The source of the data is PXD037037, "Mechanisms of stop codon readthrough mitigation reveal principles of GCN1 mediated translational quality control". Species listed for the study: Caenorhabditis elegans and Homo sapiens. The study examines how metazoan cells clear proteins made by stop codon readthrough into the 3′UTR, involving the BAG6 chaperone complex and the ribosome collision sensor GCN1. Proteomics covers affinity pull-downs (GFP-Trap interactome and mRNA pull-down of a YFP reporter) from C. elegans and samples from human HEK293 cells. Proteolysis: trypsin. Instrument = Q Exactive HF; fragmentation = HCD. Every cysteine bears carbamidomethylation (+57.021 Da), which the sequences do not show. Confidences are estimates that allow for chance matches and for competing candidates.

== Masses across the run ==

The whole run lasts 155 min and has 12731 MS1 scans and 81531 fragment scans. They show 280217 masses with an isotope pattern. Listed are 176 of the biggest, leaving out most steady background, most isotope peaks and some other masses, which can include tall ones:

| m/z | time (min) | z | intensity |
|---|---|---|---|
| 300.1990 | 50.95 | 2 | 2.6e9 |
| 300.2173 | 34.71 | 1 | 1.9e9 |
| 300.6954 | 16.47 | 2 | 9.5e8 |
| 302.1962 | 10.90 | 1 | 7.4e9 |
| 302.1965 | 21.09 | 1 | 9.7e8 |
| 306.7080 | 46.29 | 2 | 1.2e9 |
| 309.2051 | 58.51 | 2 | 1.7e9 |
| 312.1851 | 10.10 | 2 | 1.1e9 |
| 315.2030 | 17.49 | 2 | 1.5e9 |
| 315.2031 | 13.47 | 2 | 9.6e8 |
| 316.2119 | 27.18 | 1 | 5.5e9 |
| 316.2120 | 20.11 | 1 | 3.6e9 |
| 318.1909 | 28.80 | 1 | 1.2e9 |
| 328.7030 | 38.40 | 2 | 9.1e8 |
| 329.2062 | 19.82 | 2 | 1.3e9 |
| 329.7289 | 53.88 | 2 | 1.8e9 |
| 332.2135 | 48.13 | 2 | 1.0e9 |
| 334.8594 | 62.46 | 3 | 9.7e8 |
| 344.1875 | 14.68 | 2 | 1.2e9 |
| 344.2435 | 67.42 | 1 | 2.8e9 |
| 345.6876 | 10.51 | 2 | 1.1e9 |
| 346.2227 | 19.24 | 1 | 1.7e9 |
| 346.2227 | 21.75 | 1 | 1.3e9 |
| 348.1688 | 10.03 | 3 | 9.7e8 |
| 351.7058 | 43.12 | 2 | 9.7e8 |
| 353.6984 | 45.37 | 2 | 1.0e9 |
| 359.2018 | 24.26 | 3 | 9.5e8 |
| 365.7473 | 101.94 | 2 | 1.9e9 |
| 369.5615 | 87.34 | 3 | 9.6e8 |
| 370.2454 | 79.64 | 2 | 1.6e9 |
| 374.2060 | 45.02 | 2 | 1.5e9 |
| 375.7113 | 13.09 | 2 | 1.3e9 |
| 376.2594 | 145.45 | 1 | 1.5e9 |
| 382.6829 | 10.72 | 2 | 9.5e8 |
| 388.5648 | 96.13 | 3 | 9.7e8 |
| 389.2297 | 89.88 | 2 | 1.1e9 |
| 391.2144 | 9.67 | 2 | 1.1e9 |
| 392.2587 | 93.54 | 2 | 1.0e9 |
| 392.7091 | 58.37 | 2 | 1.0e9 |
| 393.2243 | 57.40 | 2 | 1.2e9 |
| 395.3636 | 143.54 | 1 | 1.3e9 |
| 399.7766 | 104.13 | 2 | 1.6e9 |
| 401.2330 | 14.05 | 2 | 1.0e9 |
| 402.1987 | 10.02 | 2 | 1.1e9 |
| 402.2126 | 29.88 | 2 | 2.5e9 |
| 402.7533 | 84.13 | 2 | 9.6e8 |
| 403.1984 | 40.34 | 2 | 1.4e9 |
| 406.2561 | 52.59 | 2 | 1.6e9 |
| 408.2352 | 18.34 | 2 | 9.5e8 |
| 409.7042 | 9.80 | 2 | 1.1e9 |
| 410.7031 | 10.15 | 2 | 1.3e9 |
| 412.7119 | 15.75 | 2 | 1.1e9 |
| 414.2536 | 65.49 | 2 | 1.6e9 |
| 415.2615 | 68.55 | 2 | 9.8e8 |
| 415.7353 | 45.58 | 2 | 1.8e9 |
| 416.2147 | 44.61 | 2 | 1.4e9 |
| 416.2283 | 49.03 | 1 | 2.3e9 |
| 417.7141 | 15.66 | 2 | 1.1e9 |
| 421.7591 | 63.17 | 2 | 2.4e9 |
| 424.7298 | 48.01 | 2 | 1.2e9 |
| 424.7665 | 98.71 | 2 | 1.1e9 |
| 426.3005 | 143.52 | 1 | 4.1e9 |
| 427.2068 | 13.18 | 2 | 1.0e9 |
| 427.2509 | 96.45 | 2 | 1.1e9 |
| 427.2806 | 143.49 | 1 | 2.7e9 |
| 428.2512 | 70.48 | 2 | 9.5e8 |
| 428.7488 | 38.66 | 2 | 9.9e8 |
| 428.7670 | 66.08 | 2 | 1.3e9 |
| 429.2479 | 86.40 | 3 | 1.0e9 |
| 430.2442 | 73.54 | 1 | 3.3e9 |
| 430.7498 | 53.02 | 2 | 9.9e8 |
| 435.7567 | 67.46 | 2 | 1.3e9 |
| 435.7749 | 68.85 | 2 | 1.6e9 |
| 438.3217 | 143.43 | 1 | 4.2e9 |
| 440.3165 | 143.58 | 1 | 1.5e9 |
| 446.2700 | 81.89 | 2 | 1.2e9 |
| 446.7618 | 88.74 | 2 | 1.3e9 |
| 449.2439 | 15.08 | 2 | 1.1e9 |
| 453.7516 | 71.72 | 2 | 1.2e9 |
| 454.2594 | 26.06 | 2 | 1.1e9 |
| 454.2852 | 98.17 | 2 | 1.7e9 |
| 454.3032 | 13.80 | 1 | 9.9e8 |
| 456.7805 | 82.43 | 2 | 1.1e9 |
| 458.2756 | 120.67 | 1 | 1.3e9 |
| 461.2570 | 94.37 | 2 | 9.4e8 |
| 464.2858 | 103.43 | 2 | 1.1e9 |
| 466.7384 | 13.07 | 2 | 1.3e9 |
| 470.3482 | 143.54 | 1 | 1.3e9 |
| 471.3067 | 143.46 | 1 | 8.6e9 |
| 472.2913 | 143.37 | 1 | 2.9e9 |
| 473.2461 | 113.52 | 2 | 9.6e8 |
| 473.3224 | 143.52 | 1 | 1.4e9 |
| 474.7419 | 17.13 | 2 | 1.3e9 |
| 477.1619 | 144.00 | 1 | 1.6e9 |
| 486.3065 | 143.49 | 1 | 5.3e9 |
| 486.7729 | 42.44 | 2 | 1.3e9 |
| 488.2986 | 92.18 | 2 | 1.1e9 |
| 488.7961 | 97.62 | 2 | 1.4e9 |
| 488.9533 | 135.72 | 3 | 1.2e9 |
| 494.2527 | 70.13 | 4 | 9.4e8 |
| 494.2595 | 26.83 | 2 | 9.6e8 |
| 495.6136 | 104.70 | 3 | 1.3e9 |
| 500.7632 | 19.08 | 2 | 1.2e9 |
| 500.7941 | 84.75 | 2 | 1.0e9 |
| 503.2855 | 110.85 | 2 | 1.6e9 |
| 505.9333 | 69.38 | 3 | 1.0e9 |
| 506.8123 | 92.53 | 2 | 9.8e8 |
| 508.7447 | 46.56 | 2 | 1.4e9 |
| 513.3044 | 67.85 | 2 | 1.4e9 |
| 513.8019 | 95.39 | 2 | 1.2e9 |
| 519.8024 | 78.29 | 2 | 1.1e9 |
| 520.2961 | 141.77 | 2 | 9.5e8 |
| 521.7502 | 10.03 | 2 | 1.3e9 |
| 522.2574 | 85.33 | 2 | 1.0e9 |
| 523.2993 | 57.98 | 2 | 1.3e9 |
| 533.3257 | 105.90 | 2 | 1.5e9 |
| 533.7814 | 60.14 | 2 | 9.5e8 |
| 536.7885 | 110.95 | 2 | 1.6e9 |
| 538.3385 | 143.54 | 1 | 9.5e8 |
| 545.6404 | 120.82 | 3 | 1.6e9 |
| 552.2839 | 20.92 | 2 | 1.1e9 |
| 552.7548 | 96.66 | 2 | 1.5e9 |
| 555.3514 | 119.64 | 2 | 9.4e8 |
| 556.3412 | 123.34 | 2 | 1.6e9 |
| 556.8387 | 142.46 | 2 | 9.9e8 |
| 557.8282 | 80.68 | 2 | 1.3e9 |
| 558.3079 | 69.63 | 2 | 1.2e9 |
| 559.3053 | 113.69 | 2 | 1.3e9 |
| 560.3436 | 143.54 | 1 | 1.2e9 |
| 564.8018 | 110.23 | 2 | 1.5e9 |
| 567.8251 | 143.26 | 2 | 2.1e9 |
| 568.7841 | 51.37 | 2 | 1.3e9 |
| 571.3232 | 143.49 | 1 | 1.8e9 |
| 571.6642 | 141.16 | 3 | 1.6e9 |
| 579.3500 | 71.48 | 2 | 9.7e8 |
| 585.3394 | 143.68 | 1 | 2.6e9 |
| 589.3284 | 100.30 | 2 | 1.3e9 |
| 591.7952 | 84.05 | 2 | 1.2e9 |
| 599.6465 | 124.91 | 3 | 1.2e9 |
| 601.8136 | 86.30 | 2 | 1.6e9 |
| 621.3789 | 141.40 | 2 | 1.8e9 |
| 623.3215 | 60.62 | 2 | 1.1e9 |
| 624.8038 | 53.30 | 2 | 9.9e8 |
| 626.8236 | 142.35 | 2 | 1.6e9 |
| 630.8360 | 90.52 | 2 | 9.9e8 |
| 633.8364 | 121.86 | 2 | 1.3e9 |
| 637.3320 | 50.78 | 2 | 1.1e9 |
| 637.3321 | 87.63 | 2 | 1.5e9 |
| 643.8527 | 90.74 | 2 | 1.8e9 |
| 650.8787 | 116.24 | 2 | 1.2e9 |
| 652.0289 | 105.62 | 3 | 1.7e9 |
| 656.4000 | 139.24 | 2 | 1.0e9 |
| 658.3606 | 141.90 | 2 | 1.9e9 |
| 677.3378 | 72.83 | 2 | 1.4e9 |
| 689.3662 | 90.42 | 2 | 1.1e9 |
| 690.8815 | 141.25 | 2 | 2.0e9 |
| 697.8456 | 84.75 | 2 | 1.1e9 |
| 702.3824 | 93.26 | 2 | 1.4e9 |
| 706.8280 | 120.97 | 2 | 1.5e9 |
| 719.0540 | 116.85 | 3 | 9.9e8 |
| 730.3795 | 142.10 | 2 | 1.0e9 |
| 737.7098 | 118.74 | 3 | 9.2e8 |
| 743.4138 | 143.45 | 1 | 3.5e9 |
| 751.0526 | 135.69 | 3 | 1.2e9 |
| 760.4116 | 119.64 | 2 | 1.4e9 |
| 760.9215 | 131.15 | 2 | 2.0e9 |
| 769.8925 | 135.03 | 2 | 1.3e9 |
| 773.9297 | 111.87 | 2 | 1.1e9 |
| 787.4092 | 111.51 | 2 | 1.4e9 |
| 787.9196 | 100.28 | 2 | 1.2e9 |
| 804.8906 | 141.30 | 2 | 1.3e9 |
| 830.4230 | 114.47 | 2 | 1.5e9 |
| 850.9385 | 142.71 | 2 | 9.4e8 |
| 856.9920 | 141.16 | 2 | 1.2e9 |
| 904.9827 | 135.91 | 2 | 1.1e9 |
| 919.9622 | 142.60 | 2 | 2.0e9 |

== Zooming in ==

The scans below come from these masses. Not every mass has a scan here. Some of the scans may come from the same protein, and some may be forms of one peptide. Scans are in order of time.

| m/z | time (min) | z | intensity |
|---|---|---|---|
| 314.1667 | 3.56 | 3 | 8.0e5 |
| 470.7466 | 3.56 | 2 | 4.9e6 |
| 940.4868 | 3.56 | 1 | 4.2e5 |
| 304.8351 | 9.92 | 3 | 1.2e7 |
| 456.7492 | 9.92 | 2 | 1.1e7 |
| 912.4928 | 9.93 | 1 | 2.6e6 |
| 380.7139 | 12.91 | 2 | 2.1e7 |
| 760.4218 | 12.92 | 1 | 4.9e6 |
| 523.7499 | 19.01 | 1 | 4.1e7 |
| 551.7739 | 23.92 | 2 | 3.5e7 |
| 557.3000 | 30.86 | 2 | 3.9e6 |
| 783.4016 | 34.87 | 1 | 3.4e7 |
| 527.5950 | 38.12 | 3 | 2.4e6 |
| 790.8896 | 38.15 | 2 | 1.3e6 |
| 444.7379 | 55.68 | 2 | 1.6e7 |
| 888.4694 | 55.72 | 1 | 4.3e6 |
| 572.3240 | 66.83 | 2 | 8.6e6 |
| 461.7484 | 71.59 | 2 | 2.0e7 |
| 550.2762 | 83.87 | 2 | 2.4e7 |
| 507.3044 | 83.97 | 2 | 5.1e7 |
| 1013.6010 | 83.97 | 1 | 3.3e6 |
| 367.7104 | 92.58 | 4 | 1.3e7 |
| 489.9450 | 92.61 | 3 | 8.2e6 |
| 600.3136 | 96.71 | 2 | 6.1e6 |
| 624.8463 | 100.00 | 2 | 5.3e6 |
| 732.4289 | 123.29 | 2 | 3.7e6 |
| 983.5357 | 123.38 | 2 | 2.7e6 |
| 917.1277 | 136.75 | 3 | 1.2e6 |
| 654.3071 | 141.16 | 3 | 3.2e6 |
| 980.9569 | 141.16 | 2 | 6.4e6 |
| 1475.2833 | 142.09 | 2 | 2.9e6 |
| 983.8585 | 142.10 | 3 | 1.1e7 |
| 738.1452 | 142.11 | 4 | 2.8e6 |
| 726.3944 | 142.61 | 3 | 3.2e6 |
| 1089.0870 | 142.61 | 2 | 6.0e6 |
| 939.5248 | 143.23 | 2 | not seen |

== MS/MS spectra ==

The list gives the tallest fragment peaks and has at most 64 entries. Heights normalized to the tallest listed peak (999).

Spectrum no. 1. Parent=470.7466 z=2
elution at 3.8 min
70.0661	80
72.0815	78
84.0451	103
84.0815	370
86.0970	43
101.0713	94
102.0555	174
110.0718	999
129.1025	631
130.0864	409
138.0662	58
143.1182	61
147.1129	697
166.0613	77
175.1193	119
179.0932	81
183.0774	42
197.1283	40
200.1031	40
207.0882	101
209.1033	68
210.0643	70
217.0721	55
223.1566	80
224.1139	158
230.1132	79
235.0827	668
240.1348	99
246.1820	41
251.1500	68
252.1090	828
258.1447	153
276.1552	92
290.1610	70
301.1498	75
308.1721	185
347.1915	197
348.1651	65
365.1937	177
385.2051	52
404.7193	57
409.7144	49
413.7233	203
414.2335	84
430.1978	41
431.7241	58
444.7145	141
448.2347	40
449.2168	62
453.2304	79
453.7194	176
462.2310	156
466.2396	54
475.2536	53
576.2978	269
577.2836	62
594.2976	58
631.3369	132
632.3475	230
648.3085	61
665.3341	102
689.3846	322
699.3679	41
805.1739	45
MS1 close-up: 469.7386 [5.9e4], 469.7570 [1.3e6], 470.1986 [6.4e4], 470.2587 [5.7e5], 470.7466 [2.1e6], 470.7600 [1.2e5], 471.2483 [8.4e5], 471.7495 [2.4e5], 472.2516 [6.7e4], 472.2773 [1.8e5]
Top hit: NHLTQAEK [0.99]
Fragment assignments:
imm(E-18)	84.0451
imm(K-17)	84.0815
imm(L/I)	86.0970
imm(Q)	101.0713
imm(E)	102.0555
imm(H)	110.0718
y1-18	129.1025
y1-17	130.0864
y1	147.1129
internal QA	200.1031
internal HL-28	223.1566
a2	224.1139
internal TQ	230.1132
b2-17	235.0827
internal HL	251.1500
b2	252.1090
y2-18	258.1447
y2	276.1552
internal TQA	301.1498
y3	347.1915
b3-17	348.1651
b3	365.1937
y7-18(2+)	404.7193
y7(2+)	413.7233
internal LTQA	414.2335
b4-18	448.2347
b4-17	449.2168
precursor-17(2+)	462.2310
b4	466.2396
y4	475.2536
y5	576.2978
b5	594.2976
b6-17	648.3085
b6	665.3341
y6	689.3846

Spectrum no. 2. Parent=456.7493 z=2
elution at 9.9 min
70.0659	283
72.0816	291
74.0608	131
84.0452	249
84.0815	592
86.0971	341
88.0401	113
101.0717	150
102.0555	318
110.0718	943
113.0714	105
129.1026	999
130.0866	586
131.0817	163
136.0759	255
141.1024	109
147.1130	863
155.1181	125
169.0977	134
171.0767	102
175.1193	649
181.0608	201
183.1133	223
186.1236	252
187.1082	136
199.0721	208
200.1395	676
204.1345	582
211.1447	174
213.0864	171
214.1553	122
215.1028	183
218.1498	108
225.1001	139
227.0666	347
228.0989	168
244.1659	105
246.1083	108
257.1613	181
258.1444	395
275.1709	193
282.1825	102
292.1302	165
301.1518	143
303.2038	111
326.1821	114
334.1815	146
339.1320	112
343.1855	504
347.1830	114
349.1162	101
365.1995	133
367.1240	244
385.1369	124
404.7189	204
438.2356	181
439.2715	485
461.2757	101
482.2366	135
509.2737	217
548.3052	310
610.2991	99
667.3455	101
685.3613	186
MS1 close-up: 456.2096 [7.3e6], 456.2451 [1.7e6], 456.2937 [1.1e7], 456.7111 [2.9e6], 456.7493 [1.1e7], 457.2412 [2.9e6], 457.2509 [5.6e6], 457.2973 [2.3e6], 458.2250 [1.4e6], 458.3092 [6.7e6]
Top hit: NLHSSAVGK [0.99]
Fragment assignments:
imm(V)	72.0816
imm(K-17)	84.0815
imm(L/I)	86.0971
imm(H)	110.0718
y1-18	129.1026
y1-17	130.0866
y1	147.1130
y2-18	186.1236
y2-17	187.1082
a2	200.1395
y2	204.1345
internal SSA-18	228.0989
internal SSA	246.1083
internal SAV	258.1444
y3	303.2038
y7-18(2+)	334.1815
y7(2+)	343.1855
b3-18	347.1830
y5	461.2757
y6	548.3052
b6	610.2991
y7	685.3613

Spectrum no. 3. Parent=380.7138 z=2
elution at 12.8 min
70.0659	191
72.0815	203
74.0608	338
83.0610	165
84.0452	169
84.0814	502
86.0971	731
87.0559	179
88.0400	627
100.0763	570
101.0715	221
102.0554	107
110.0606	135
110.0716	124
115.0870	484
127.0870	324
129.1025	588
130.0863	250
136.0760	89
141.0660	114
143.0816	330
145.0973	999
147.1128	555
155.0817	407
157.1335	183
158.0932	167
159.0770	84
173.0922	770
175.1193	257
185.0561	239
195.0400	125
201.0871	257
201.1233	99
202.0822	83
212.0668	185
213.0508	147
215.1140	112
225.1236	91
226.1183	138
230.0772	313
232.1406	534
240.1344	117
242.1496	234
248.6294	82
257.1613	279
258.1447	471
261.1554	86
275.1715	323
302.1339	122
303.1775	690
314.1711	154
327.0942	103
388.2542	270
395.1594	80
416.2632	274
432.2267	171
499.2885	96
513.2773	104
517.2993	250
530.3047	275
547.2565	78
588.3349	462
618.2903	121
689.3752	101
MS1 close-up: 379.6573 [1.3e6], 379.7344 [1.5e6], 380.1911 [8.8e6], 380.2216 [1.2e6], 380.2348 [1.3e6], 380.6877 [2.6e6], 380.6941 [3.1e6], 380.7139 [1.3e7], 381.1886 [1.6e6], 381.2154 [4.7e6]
Top hit: ATAEIQK [0.99]
Fragment assignments:
imm(T)	74.0608
imm(E-18)	84.0452
imm(K-17)	84.0814
imm(L/I)	86.0971
imm(Q)	101.0715
imm(E)	102.0554
y1-18	129.1025
y1-17	130.0863
a2	145.0973
y1	147.1128
b2-18	155.0817
b2	173.0922
b3-18	226.1183
y2-18	257.1613
y2-17	258.1447
y2	275.1715
internal TAE	302.1339
internal AEI	314.1711
y3	388.2542
y4-18	499.2885
y4	517.2993
y5	588.3349

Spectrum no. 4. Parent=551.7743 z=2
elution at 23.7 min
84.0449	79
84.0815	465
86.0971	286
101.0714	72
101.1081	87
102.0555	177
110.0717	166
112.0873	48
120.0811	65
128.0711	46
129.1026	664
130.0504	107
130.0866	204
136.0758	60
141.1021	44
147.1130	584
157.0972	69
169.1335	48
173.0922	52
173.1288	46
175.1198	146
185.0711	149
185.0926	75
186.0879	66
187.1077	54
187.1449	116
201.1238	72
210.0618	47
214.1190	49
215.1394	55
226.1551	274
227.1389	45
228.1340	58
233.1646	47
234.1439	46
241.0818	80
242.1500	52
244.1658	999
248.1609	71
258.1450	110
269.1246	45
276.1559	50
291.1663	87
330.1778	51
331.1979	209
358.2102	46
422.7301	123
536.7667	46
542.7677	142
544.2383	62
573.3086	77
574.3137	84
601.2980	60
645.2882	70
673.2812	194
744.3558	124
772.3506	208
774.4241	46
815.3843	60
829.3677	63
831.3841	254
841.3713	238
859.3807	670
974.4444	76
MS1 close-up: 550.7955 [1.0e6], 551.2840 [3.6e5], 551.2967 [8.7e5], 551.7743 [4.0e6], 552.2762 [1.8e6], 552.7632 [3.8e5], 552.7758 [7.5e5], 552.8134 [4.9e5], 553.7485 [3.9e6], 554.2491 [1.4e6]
Top hit: VSTAQQDEPK [0.70]; else another sequence or form [0.30]
Fragment assignments:
imm(E-18)	84.0449
imm(K-17)	84.0815
imm(Q)	101.0714
imm(K)	101.1081
imm(E)	102.0555
y1-18	129.1026
y1-17	130.0866
y1	147.1130
b2	187.1077
y2-18	226.1551
y2-17	227.1389
y2	244.1658
precursor-18(2+)	542.7677
y6	744.3558
y7	815.3843
a8	831.3841
b8-18	841.3713
b8	859.3807

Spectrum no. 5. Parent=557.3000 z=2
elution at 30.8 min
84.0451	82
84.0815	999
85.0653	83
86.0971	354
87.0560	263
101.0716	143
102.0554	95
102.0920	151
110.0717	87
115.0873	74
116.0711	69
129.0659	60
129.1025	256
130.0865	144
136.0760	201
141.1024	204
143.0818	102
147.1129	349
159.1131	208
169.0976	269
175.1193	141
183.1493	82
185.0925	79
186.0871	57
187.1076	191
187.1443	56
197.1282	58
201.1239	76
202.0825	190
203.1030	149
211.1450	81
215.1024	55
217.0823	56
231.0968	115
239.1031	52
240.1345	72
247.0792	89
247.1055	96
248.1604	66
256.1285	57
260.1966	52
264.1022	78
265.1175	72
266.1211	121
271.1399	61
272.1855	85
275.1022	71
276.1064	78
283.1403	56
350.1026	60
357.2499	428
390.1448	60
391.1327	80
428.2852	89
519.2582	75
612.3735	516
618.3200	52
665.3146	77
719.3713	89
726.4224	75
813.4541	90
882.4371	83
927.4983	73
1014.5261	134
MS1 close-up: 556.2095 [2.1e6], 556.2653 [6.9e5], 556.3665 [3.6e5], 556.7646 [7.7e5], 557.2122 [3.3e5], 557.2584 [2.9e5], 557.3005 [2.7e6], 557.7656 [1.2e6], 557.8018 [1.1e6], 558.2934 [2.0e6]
Top hit: VSNSNPSAPIK [0.99]
Fragment assignments:
imm(K-17)	84.0815
imm(L/I)	86.0971
imm(N)	87.0560
y1-18	129.1025
y1-17	130.0865
y1	147.1129
a2	159.1131
b2-18	169.0976
b2	187.1076
internal PSA	256.1285
y2	260.1966
b3-18	283.1403
y3	357.2499
y4	428.2852
y6	612.3735
y7	726.4224
y8	813.4541
y9	927.4983
y10	1014.5261

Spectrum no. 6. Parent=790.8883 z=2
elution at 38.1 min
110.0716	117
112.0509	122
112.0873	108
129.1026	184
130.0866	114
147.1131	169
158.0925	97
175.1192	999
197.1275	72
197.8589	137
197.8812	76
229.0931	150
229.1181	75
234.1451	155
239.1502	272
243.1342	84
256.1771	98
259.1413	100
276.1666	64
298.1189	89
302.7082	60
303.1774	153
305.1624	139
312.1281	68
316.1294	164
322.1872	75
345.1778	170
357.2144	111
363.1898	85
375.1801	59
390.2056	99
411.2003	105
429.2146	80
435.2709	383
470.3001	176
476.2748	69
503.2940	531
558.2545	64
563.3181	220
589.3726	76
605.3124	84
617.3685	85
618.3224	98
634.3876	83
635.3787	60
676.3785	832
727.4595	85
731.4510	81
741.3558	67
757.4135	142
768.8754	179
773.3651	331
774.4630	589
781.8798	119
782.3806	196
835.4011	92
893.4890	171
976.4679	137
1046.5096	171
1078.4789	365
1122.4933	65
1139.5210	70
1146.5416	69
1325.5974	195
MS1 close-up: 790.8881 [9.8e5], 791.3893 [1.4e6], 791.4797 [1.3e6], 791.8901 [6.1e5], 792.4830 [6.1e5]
Top hit: VRGEYTEQDLNTR [0.99]
Fragment assignments:
imm(R-17)	112.0873
y1-17	158.0925
y1	175.1192
b2-17	239.1502
b2	256.1771
y2-17	259.1413
y2	276.1666
y3	390.2056
y7-18(2+)	429.2146
y4	503.2940
b5	605.3124
y5	618.3224
y12(2+)	741.3558
precursor-18(2+)	781.8798
precursor-17(2+)	782.3806
b7	835.4011
y8	976.4679
b9	1078.4789
y9-17	1122.4933
y9	1139.5210
y11	1325.5974

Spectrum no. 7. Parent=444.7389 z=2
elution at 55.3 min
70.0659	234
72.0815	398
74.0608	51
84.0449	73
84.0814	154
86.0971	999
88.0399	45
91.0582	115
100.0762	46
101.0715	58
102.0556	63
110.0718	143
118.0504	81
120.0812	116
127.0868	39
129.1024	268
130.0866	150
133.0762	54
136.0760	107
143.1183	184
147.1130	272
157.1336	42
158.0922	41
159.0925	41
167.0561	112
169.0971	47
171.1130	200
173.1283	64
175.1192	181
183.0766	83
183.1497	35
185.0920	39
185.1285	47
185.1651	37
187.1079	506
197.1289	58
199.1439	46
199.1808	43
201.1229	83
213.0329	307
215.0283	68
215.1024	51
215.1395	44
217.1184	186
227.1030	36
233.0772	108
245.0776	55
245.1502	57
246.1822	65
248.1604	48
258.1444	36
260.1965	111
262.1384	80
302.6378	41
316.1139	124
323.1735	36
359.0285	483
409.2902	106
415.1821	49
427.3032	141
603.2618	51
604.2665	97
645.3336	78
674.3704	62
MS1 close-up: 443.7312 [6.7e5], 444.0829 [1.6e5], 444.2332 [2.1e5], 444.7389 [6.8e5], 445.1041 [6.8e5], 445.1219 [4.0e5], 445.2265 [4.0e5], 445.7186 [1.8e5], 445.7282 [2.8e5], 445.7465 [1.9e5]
Top hit: DVDEAVLK [0.85]; else another sequence or form [0.15]
Fragment assignments:
imm(V)	72.0815
imm(E-18)	84.0449
imm(K-17)	84.0814
imm(L/I)	86.0971
a1	88.0399
imm(E)	102.0556
y1-18	129.1024
y1-17	130.0866
y1	147.1130
a2	187.1079
b2	215.1024
y2	260.1965
internal DEA	316.1139
internal VDEA	415.1821
y6	674.3704

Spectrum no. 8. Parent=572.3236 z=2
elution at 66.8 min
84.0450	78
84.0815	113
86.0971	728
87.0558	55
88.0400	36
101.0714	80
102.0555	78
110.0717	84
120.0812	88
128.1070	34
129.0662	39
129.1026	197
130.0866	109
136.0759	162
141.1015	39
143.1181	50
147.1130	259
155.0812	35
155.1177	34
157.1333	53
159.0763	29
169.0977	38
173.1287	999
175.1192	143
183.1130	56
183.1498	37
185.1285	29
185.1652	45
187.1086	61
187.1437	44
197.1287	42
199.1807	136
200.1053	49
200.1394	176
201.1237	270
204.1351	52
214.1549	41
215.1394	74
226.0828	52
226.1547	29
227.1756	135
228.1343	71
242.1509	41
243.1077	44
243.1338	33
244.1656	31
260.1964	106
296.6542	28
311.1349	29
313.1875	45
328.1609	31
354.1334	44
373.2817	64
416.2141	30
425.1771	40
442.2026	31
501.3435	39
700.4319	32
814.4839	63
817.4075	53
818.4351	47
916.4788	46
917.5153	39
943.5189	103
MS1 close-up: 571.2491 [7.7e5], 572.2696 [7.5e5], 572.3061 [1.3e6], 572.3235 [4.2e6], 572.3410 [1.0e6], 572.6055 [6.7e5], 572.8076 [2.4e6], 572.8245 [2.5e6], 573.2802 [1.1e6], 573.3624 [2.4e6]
Top hit: SIENQAQILK [0.99]
Fragment assignments:
imm(E-18)	84.0450
imm(K-17)	84.0815
imm(L/I)	86.0971
imm(N)	87.0558
imm(Q)	101.0714
imm(E)	102.0555
y1-18	129.1026
y1-17	130.0866
y1	147.1130
a2	173.1287
b2-18	183.1130
internal IL-28	199.1807
internal QA	200.1053
b2	201.1237
internal QI-28	214.1549
internal IE-28	215.1394
internal IL	227.1756
internal QI	242.1509
internal NQ	243.1077
internal IE	243.1338
y2	260.1964
internal AQI	313.1875
internal QAQ	328.1609
y3	373.2817
internal NQAQ	442.2026
y4	501.3435
y6	700.4319
y7	814.4839
y8	943.5189

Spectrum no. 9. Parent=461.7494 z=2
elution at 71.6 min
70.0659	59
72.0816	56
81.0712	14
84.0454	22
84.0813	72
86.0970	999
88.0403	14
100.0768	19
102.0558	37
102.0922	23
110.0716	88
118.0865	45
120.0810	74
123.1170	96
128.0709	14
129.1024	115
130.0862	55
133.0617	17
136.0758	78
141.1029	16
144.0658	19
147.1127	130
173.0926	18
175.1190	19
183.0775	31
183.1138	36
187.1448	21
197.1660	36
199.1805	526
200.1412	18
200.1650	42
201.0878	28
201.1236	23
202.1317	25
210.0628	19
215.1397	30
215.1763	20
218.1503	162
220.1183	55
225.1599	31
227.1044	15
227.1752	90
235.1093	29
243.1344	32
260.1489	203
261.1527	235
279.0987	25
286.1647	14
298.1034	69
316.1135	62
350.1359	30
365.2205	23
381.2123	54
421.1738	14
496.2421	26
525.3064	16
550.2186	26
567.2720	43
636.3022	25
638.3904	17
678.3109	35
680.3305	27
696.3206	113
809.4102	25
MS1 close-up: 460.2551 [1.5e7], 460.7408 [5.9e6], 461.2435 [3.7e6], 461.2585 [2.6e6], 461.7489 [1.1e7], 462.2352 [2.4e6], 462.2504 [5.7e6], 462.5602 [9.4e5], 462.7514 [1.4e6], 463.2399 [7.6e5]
Top hit: LLTDFDAK [0.55]; else another sequence or form [0.45]
Fragment assignments:
imm(K-17)	84.0813
imm(L/I)	86.0970
imm(D)	88.0403
imm(F)	120.0810
y1-18	129.1024
y1-17	130.0862
y1	147.1127
internal LT-28	187.1448
a2	199.1805
y2-18	200.1412
y2-17	201.1236
internal LT	215.1397
y2	218.1503
b2	227.1752
y6-18	678.3109
y6	696.3206
y7	809.4102

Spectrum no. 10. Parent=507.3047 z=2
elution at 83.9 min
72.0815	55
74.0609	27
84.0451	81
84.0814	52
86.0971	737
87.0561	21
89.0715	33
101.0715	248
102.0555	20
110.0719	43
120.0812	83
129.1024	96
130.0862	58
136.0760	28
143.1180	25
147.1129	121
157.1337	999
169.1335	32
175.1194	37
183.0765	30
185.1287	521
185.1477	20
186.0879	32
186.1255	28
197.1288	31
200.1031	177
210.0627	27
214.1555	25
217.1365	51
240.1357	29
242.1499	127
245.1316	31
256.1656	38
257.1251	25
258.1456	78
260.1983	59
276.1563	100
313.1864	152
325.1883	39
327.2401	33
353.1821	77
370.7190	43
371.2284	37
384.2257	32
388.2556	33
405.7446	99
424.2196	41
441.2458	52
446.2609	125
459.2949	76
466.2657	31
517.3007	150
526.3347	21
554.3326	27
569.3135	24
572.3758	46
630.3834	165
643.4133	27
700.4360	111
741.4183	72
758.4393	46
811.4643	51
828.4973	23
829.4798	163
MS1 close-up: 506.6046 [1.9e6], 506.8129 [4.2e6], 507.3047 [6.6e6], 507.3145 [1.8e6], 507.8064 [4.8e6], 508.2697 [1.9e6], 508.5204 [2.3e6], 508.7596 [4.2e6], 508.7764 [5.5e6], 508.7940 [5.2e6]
Top hit: ALAQLAGIEK [0.99]
Fragment assignments:
imm(E-18)	84.0451
imm(K-17)	84.0814
imm(L/I)	86.0971
imm(Q)	101.0715
imm(E)	102.0555
y1-18	129.1024
y1-17	130.0862
y1	147.1129
a2	157.1337
b2	185.1287
internal AQ	200.1031
internal QL-28	214.1555
internal QL	242.1499
b3	256.1656
y2-18	258.1456
y2	276.1563
internal LAQ	313.1864
y7-18(2+)	370.7190
y3-18	371.2284
b4	384.2257
y4	446.2609
y5	517.3007
y6	630.3834
y7-17	741.4183
y7	758.4393
y8-18	811.4643
y8	829.4798

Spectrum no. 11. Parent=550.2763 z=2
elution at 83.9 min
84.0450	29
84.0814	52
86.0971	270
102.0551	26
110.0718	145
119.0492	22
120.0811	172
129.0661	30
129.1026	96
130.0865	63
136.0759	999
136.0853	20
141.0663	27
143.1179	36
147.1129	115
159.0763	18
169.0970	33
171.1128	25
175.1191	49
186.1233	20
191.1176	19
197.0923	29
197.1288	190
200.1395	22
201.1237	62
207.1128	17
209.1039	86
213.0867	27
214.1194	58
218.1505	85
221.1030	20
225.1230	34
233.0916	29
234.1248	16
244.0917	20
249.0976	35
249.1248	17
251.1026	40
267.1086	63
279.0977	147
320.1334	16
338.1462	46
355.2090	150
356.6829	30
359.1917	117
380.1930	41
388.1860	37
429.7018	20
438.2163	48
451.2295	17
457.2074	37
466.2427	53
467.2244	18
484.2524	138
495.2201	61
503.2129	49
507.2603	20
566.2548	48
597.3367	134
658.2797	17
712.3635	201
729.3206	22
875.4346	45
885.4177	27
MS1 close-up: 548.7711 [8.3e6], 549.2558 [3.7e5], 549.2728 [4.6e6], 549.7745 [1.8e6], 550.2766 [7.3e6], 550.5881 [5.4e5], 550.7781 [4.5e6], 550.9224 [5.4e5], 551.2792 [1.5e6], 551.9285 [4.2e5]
Top hit: (-17.03)-QLYDIEHAK [0.99]
Fragment assignments:
a1	84.0450
imm(K-17)	84.0814
imm(L/I)	86.0971
imm(E)	102.0551
imm(H)	110.0718
y1-18	129.1026
y1-17	130.0865
imm(Y)	136.0759
y1	147.1129
a2	197.1288
y2-18	200.1395
y2-17	201.1237
b2-18	207.1128
internal HA	209.1039
y2	218.1505
b2	225.1230
internal EH-18	249.0976
internal YD-28	251.1026
internal EH	267.1086
internal YD	279.0977
internal EHA-18	320.1334
internal EHA	338.1462
y3	355.2090
y6(2+)	356.6829
internal IEH	380.1930
b3	388.1860
y7-17(2+)	429.7018
y7(2+)	438.2163
internal IEHA	451.2295
y4-18	466.2427
y4-17	467.2244
y4	484.2524
internal DIEH	495.2201
b4	503.2129
y5	597.3367
y6	712.3635
y7	875.4346

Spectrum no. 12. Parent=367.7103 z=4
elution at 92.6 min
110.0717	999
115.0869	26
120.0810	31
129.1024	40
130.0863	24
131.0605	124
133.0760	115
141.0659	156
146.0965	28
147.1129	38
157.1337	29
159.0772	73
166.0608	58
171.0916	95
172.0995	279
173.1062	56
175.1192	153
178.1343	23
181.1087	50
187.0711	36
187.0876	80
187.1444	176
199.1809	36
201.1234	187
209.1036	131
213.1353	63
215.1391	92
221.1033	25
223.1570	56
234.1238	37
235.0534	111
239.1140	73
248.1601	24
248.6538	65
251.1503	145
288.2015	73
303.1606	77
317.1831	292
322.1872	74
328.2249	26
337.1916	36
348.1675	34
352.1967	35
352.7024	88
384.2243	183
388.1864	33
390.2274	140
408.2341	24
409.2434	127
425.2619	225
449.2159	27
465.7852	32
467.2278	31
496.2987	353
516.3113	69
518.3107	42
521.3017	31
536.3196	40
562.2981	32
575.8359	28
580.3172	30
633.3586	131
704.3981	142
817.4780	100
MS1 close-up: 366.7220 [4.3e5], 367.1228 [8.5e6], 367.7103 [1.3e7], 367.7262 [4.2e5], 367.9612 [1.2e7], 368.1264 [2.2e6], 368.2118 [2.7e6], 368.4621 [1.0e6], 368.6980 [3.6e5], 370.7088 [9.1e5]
Top hit: ADLHTILAHAHLR [0.99]
Fragment assignments:
imm(H)	110.0717
a2	159.0772
y1	175.1192
internal AH-28	181.1087
b2	187.0711
internal TI-28	187.1444
internal AH	209.1036
y3(2+)	213.1353
internal TI	215.1391
internal HT-18	221.1033
internal LH-28	223.1570
internal HT	239.1140
y4(2+)	248.6538
internal LH	251.1503
y2	288.2015
y5(2+)	317.1831
internal LAH	322.1872
internal TIL	328.2249
internal LHT	352.1967
y6(2+)	352.7024
y10(3+)	390.2274
y3-17	408.2341
y7(2+)	409.2434
y3	425.2619
y8(2+)	465.7852
internal DLHT	467.2278
y4	496.2987
y9(2+)	516.3113
y10-18(2+)	575.8359
y5	633.3586
y6	704.3981
y7	817.4780

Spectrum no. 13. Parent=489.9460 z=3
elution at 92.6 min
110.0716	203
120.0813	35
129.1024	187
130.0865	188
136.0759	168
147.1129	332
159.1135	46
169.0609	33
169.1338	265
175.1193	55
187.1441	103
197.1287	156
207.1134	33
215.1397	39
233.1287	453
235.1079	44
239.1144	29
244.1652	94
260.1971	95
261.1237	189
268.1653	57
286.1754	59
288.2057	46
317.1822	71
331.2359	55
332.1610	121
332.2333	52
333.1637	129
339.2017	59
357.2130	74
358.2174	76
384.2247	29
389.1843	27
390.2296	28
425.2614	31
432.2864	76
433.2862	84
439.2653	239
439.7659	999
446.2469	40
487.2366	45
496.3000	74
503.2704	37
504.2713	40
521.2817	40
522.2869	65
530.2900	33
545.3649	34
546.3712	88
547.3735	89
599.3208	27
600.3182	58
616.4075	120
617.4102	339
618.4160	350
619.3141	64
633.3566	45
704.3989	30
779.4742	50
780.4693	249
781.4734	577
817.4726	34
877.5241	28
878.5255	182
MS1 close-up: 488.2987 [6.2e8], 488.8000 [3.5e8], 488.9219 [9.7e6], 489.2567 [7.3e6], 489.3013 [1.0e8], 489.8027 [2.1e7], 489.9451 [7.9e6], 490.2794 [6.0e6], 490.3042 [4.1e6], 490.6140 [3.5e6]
Same neutral mass as scan 12, at another charge and at about the same time. The peaks in common include that scan's y2, y3, y4, y5, y5(2+), y6, y7 and y10(3+).
Top hit: ADLHTILAHAHLR [0.90]
Fragment assignments:
imm(H)	110.0716
b2-18	169.0609
y1	175.1193
y2	288.2057
y5(2+)	317.1822
y10(3+)	390.2296
y3	425.2614
y4	496.3000
b10(2+)	522.2869
y5	633.3566
y6	704.3989
y7	817.4726

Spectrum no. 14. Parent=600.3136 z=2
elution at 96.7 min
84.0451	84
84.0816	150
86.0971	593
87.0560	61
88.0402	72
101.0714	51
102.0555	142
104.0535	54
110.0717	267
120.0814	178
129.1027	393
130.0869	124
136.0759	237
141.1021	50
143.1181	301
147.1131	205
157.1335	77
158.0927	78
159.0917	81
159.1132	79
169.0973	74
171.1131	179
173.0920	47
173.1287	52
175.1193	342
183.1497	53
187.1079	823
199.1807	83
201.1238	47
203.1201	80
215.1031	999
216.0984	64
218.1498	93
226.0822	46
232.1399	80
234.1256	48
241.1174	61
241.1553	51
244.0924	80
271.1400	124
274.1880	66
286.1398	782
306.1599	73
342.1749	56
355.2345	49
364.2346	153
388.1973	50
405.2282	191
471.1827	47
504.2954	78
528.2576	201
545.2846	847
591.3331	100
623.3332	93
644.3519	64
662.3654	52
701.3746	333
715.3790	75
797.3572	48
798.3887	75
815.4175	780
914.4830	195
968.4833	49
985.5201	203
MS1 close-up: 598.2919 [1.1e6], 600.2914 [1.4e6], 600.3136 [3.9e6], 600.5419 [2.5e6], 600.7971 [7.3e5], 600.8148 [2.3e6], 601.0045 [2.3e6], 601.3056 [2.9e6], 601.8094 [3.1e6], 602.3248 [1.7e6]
Top hit: DVAVNGVPSWR [0.99]
Fragment assignments:
imm(N)	87.0560
a1	88.0402
internal VA-28	143.1181
y1-17	158.0927
imm(W)	159.0917
internal VA	171.1131
y1	175.1193
a2	187.1079
b2	215.1031
internal VNG	271.1400
b3	286.1398
internal AVNG	342.1749
y4-17	528.2576
y4	545.2846
y5	644.3519
y6	701.3746
y7-17	798.3887
y7	815.4175
y8	914.4830
y9	985.5201

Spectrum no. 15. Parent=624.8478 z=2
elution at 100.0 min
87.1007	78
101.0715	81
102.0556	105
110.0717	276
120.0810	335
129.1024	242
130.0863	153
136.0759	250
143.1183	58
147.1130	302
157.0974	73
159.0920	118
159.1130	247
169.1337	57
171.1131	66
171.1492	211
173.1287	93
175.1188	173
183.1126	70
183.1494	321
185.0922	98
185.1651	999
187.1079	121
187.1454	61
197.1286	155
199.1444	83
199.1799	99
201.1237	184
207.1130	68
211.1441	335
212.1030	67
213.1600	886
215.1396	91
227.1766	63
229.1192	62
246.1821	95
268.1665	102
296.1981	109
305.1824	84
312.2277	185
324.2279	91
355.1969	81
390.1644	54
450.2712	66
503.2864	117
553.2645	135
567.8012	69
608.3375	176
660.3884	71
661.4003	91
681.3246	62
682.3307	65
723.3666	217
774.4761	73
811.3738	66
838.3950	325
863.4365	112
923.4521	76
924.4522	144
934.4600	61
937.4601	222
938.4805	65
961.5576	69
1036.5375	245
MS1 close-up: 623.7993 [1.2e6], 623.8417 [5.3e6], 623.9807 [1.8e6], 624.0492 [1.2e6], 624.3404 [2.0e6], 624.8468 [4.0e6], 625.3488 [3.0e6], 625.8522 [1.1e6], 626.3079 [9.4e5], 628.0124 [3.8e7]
Top hit: VIVVDN(+0.98)GTGFVK [0.99]
Fragment assignments:
imm(F)	120.0810
y1-18	129.1024
y1-17	130.0863
y1	147.1130
internal VV-28	171.1492
a2	185.1651
internal VV	199.1444
b2	213.1600
y2	246.1821
b3	312.2277
y4	450.2712
y6	608.3375
y7	723.3666
y8	838.3950
y9	937.4601
y10	1036.5375

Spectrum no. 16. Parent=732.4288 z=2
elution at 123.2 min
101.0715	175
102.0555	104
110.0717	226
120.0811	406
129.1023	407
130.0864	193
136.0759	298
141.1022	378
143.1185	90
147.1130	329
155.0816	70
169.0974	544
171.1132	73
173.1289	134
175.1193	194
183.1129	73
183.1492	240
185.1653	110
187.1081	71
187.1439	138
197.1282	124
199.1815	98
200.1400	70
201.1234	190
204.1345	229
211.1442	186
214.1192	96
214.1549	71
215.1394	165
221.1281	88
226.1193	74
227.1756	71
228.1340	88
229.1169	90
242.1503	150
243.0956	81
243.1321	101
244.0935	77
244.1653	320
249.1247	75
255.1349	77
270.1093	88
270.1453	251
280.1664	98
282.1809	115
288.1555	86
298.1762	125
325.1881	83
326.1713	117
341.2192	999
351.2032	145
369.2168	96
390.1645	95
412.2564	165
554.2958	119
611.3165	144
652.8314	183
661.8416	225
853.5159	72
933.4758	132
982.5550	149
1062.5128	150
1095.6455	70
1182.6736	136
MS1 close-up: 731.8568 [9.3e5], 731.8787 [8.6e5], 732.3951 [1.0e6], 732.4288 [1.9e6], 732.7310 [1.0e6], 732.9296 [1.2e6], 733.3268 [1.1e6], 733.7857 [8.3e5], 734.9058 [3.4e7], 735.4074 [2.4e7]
Top hit: APLSIETIQVAPPK [0.99]
Fragment assignments:
imm(Q)	101.0715
imm(E)	102.0555
y1-18	129.1023
y1-17	130.0864
a2	141.1022
y1	147.1130
b2	169.0974
y2	244.1653
internal PLS-18	280.1664
b3	282.1809
internal PLS	298.1762
y3	341.2192
b4-18	351.2032
b4	369.2168
y4	412.2564
y8	853.5159
y9	982.5550
y10	1095.6455
y11	1182.6736

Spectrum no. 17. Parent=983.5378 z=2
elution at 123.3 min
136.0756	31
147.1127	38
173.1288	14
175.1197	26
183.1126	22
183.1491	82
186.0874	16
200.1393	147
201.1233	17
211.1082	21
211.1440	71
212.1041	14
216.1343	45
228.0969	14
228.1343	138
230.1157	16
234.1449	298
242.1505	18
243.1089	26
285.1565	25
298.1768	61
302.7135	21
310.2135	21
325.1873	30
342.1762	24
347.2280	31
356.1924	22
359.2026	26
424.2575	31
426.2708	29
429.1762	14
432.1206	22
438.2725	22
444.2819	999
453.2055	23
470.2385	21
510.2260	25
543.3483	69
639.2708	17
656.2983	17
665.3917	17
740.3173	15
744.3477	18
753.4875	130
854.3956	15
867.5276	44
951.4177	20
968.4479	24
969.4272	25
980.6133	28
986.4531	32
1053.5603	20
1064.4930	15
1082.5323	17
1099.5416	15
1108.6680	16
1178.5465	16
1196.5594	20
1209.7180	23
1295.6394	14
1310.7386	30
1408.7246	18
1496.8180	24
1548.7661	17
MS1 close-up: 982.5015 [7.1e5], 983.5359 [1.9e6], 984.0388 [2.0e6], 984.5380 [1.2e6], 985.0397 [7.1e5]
Top hit: NLGGQGETTQLNPLVPISK [0.99]
Fragment assignments:
y1	147.1127
internal IS-28	173.1288
internal IS-18	183.1126
internal PL-28	183.1491
internal GQ	186.0874
a2	200.1393
internal IS	201.1233
b2-17	211.1082
internal PL	211.1440
internal NP	212.1041
y2-18	216.1343
b2	228.1343
internal TQ	230.1157
y2	234.1449
internal QL	242.1505
internal GGQ	243.1089
b3	285.1565
internal PIS	298.1768
internal PLV	310.2135
internal LNP	325.1873
b4	342.1762
y3	347.2280
internal QLN	356.1924
internal NPLV	424.2575
y4-18	426.2708
internal LNPL	438.2725
y4	444.2819
b5-17	453.2055
b5	470.2385
b6-17	510.2260
y5	543.3483
b7-17	639.2708
b7	656.2983
b8-17	740.3173
y7	753.4875
y8	867.5276
b10-18	968.4479
b10-17	969.4272
y9	980.6133
b10	986.4531
b11	1099.5416
y10	1108.6680
b12-17	1196.5594
y11	1209.7180
y14	1496.8180

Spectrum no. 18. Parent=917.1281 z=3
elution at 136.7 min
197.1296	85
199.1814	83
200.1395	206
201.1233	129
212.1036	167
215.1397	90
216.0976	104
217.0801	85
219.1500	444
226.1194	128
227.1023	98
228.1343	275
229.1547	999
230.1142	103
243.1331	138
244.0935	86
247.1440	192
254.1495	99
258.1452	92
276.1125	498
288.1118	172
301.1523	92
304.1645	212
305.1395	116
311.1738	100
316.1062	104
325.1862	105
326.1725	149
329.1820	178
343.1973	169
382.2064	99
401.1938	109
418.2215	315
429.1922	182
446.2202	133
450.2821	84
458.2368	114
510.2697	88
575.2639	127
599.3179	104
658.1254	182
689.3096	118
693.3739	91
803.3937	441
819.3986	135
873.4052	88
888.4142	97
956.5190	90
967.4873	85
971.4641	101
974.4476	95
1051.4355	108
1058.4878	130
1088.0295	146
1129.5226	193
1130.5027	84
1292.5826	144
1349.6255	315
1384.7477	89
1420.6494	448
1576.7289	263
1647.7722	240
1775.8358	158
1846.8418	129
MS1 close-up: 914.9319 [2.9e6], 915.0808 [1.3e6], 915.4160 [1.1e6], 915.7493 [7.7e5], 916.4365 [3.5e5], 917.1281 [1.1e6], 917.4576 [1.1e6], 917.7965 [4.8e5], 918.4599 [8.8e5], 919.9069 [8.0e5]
Top hit: FVGATVGAVTAGAAGVAGYASYDNEFRK [0.99]
Fragment assignments:
internal GAT-18	212.1036
a2	219.1500
internal VGA	228.1343
internal GAT	230.1142
b2	247.1440
internal TVG	258.1452
internal TAGA	301.1523
b3	304.1645
internal VGAT	329.1820
internal AVTA	343.1973
y3	450.2821
b5-18	458.2368
y5	693.3739
y17(2+)	888.4142
b11-18	956.5190
y7	971.4641
y19(2+)	974.4476
y8	1058.4878
y22(2+)	1088.0295
y9	1129.5226
y10	1292.5826
y11	1349.6255
y12	1420.6494
y14	1576.7289
y15	1647.7722
y17	1775.8358
y18	1846.8418

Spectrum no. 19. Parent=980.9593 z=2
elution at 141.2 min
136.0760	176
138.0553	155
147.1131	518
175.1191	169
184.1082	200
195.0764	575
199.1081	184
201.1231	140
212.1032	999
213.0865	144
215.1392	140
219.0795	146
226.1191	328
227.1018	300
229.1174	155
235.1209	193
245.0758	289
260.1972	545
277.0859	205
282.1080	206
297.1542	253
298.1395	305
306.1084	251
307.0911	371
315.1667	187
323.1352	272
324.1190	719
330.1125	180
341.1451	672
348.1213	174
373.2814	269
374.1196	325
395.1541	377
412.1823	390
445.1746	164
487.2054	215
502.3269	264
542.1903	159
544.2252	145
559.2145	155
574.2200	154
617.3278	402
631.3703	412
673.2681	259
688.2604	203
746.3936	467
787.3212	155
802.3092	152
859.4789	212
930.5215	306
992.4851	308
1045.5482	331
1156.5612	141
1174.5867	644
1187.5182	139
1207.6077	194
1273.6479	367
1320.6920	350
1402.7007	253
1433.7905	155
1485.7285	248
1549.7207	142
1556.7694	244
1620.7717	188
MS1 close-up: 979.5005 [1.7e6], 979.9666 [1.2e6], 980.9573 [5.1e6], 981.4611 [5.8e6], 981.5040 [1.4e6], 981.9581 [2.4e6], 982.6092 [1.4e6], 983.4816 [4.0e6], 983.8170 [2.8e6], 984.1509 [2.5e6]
Top hit: NPEAM(+15.99)EVEDAIDEEILK [0.99]
Fragment assignments:
y1	147.1131
a2	184.1082
b2-17	195.0764
internal PE-28	199.1081
internal EV-28	201.1231
b2	212.1032
internal AM(+15.99)	219.0795
internal PE	227.1018
internal EV	229.1174
internal ED	245.0758
y2	260.1972
internal M(+15.99)E	277.0859
internal PEA	298.1395
b3-18	323.1352
b3-17	324.1190
internal EAM(+15.99)-18	330.1125
b3	341.1451
internal EAM(+15.99)	348.1213
y3	373.2814
internal DEE	374.1196
b4-17	395.1541
b4	412.1823
internal PEAM(+15.99)	445.1746
internal IDEE	487.2054
y4	502.3269
b5-17	542.1903
b5	559.2145
internal PEAM(+15.99)E	574.2200
y5	631.3703
b6	688.2604
y6	746.3936
b7	787.3212
y7	859.4789
y8	930.5215
y9	1045.5482
y10-18	1156.5612
y10	1174.5867
y11	1273.6479
y12	1402.7007
y13-64	1485.7285
y13	1549.7207
y14-64	1556.7694
y14	1620.7717

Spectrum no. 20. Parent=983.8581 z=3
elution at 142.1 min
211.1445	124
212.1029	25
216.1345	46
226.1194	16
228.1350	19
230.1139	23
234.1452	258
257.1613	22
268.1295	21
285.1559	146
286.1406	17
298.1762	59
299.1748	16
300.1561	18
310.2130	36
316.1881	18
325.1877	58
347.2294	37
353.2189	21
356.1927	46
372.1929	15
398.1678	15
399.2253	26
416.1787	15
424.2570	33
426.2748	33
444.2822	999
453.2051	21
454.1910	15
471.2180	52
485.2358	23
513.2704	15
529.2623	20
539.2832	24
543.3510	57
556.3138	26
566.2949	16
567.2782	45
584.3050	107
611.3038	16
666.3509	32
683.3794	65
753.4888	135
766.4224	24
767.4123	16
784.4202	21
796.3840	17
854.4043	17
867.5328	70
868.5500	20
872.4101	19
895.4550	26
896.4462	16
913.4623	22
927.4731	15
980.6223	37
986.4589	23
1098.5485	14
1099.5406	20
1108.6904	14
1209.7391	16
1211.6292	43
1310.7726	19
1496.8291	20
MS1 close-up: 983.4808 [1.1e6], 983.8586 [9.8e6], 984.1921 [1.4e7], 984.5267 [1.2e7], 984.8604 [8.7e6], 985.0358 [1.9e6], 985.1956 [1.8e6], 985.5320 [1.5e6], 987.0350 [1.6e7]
Against scan 17, this peptide measures about 983.49 Da heavier. The peaks in common include that scan's y2, y3, y4, y5, y7, y8, y9 and y14. Moved by the same mass: scan 17's b2 to 1211.6292 (b12 here).
Top hit: NAVADLVTEANLGGQGETTQLNPLVPISK [0.99]
Fragment assignments:
internal PL	211.1445
internal NP	212.1029
y2-18	216.1345
internal NL	228.1350
internal TQ	230.1139
y2	234.1452
a3	257.1613
b3-17	268.1295
b3	285.1559
internal VAD	286.1406
internal PIS	298.1762
internal ADL	300.1561
internal PLV	310.2130
internal LNP	325.1877
y3	347.2294
b4	356.1927
internal VADL	399.2253
internal TEAN	416.1787
internal NPLV	424.2570
y4-18	426.2748
y4	444.2822
b5-18	453.2051
b5-17	454.1910
b5	471.2180
y5	543.3510
a6	556.3138
b6-18	566.2949
b6-17	567.2782
b6	584.3050
b7-17	666.3509
b7	683.3794
y7	753.4888
b8	784.4202
y8	867.5328
b9-18	895.4550
b9-17	896.4462
b9	913.4623
y9	980.6223
b11	1098.5485
b12	1211.6292
y12	1310.7726
y14	1496.8291

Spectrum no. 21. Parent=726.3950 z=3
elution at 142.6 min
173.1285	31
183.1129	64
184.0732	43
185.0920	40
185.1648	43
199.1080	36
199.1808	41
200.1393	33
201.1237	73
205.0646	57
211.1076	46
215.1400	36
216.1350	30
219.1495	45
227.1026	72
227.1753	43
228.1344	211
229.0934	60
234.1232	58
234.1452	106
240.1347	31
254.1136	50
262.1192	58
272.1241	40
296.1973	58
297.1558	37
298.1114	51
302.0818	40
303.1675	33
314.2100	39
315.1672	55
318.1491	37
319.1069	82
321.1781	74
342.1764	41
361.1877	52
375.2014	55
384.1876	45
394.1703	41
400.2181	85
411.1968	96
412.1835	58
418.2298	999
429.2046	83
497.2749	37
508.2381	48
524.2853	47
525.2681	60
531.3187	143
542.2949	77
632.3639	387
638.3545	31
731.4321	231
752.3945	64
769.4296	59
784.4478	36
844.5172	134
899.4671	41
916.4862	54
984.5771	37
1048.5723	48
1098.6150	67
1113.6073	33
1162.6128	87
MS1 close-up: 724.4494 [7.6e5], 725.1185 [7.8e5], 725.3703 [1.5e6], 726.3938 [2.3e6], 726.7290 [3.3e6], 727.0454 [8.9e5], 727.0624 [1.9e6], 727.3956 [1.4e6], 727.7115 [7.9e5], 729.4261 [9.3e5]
Top hit: INNSLLNFVNGM(+15.99)LVTLPSSK [0.99]
Fragment assignments:
internal SL-28	173.1285
internal SL-18	183.1129
internal PS	185.0920
internal LL-28	199.1808
a2	200.1393
internal SL	201.1237
internal GM(+15.99)	205.0646
b2-17	211.1076
internal TL	215.1400
y2-18	216.1350
internal LL	227.1753
b2	228.1344
internal NN	229.0934
internal NF-28	234.1232
y2	234.1452
internal PSS-18	254.1136
internal NF	262.1192
internal PSS	272.1241
internal SLL-18	296.1973
internal NSL-18	297.1558
y3-18	303.1675
internal SLL	314.2100
internal NSL	315.1672
internal GM(+15.99)L	318.1491
internal NGM(+15.99)	319.1069
y3	321.1781
b3	342.1764
internal NFV	361.1877
internal LNF	375.2014
y4-18	400.2181
b4-18	411.1968
b4-17	412.1835
y4	418.2298
b4	429.2046
b5-18	524.2853
b5-17	525.2681
y5	531.3187
b5	542.2949
y6	632.3639
b6-17	638.3545
y7	731.4321
b7-17	752.3945
b7	769.4296
y8	844.5172
b8-17	899.4671
b8	916.4862
y10-64	984.5771
y10	1048.5723
y11-64	1098.6150
y11	1162.6128

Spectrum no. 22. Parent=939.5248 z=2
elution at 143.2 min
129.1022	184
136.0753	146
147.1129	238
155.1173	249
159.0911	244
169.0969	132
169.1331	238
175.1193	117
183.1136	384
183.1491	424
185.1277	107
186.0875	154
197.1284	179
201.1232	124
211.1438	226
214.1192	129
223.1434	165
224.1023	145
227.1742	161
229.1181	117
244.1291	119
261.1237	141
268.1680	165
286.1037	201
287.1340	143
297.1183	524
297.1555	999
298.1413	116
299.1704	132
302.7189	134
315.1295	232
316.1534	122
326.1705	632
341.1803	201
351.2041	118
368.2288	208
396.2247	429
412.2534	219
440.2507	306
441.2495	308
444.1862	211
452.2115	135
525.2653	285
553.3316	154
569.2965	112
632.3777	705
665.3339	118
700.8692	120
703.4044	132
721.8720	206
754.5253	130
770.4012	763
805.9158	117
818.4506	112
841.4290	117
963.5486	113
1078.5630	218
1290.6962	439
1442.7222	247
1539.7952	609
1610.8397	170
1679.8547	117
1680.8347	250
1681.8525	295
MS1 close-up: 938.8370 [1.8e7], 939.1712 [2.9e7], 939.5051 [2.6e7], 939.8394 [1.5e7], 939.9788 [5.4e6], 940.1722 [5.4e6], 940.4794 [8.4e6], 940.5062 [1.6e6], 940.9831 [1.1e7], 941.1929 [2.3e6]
Top hit: unknown

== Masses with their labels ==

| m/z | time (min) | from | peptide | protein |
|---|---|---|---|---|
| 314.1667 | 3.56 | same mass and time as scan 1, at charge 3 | NHLTQAEK | immt-2 |
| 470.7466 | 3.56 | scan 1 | NHLTQAEK | immt-2 |
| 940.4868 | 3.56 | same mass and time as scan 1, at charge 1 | NHLTQAEK | immt-2 |
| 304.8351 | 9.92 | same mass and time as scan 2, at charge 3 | NLHSSAVGK | immt-2 |
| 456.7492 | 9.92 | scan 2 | NLHSSAVGK | immt-2 |
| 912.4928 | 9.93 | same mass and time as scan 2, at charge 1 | NLHSSAVGK | immt-2 |
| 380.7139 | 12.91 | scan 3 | ATAEIQK | immt-2 |
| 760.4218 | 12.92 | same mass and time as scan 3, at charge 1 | ATAEIQK | immt-2 |
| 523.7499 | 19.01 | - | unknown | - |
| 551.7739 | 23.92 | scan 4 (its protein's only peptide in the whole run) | VSTAQQDEPK (uncertain) | ace-3, if the peptide is right (rests on one peptide) |
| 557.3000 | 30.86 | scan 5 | VSNSNPSAPIK | oxy-5 |
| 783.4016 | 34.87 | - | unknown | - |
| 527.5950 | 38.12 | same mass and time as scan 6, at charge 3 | VRGEYTEQDLNTR | immt-2 |
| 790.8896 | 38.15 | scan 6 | VRGEYTEQDLNTR | immt-2 |
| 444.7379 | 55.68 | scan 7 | DVDEAVLK | immt-2 |
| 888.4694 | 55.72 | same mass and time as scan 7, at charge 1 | DVDEAVLK | immt-2 |
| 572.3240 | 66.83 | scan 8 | SIENQAQILK | oxy-5 |
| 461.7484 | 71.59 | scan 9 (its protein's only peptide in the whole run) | LLTDFDAK (uncertain) | Armadillo repeat-containing domain-containing protein (Q9U1V2), if the peptide is right (rests on one peptide) |
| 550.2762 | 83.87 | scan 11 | (-17.03)-QLYDIEHAK | immt-2 |
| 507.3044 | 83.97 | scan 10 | ALAQLAGIEK | immt-2 |
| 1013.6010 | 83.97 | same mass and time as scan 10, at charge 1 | ALAQLAGIEK | immt-2 |
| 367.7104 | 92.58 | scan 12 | ADLHTILAHAHLR | immt-2 |
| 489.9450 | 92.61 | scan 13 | ADLHTILAHAHLR | immt-2 |
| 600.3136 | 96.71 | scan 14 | DVAVNGVPSWR | scav-3 |
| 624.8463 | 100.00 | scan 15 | VIVVDN(+0.98)GTGFVK | arx-2 |
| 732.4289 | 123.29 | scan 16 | APLSIETIQVAPPK | adh-5 |
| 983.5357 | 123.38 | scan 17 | NLGGQGETTQLNPLVPISK | immt-2 |
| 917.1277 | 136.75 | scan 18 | FVGATVGAVTAGAAGVAGYASYDNEFRK | immt-2 |
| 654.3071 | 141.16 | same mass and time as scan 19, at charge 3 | NPEAM(+15.99)EVEDAIDEEILK | rpt-5 |
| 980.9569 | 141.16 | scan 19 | NPEAM(+15.99)EVEDAIDEEILK | rpt-5 |
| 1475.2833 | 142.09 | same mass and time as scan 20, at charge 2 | NAVADLVTEANLGGQGETTQLNPLVPISK | immt-2 |
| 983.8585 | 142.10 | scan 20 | NAVADLVTEANLGGQGETTQLNPLVPISK | immt-2 |
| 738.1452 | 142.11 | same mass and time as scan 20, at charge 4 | NAVADLVTEANLGGQGETTQLNPLVPISK | immt-2 |
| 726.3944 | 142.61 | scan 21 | INNSLLNFVNGM(+15.99)LVTLPSSK | ctb-1 |
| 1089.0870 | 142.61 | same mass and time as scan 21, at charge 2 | INNSLLNFVNGM(+15.99)LVTLPSSK | ctb-1 |
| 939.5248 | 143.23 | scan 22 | unknown | - |

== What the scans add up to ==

- Scans 1, 2, 3, 6, 7, 10, 11, 12, 13, 17, 18 and 20: 11 peptides of MICOS complex subunit MIC60-2 (immt-2, Q9XXN2). These scans cover residues 26-53, 154-161, 222-250, 313-325, 386-392, 407-423, 426-444 and 523-535 of its 654 residues.
- Scans 5 and 8: 2 peptides of Uncharacterized protein (oxy-5, A7DT45). These scans cover residues 34-43 and 47-57 of its 162 residues.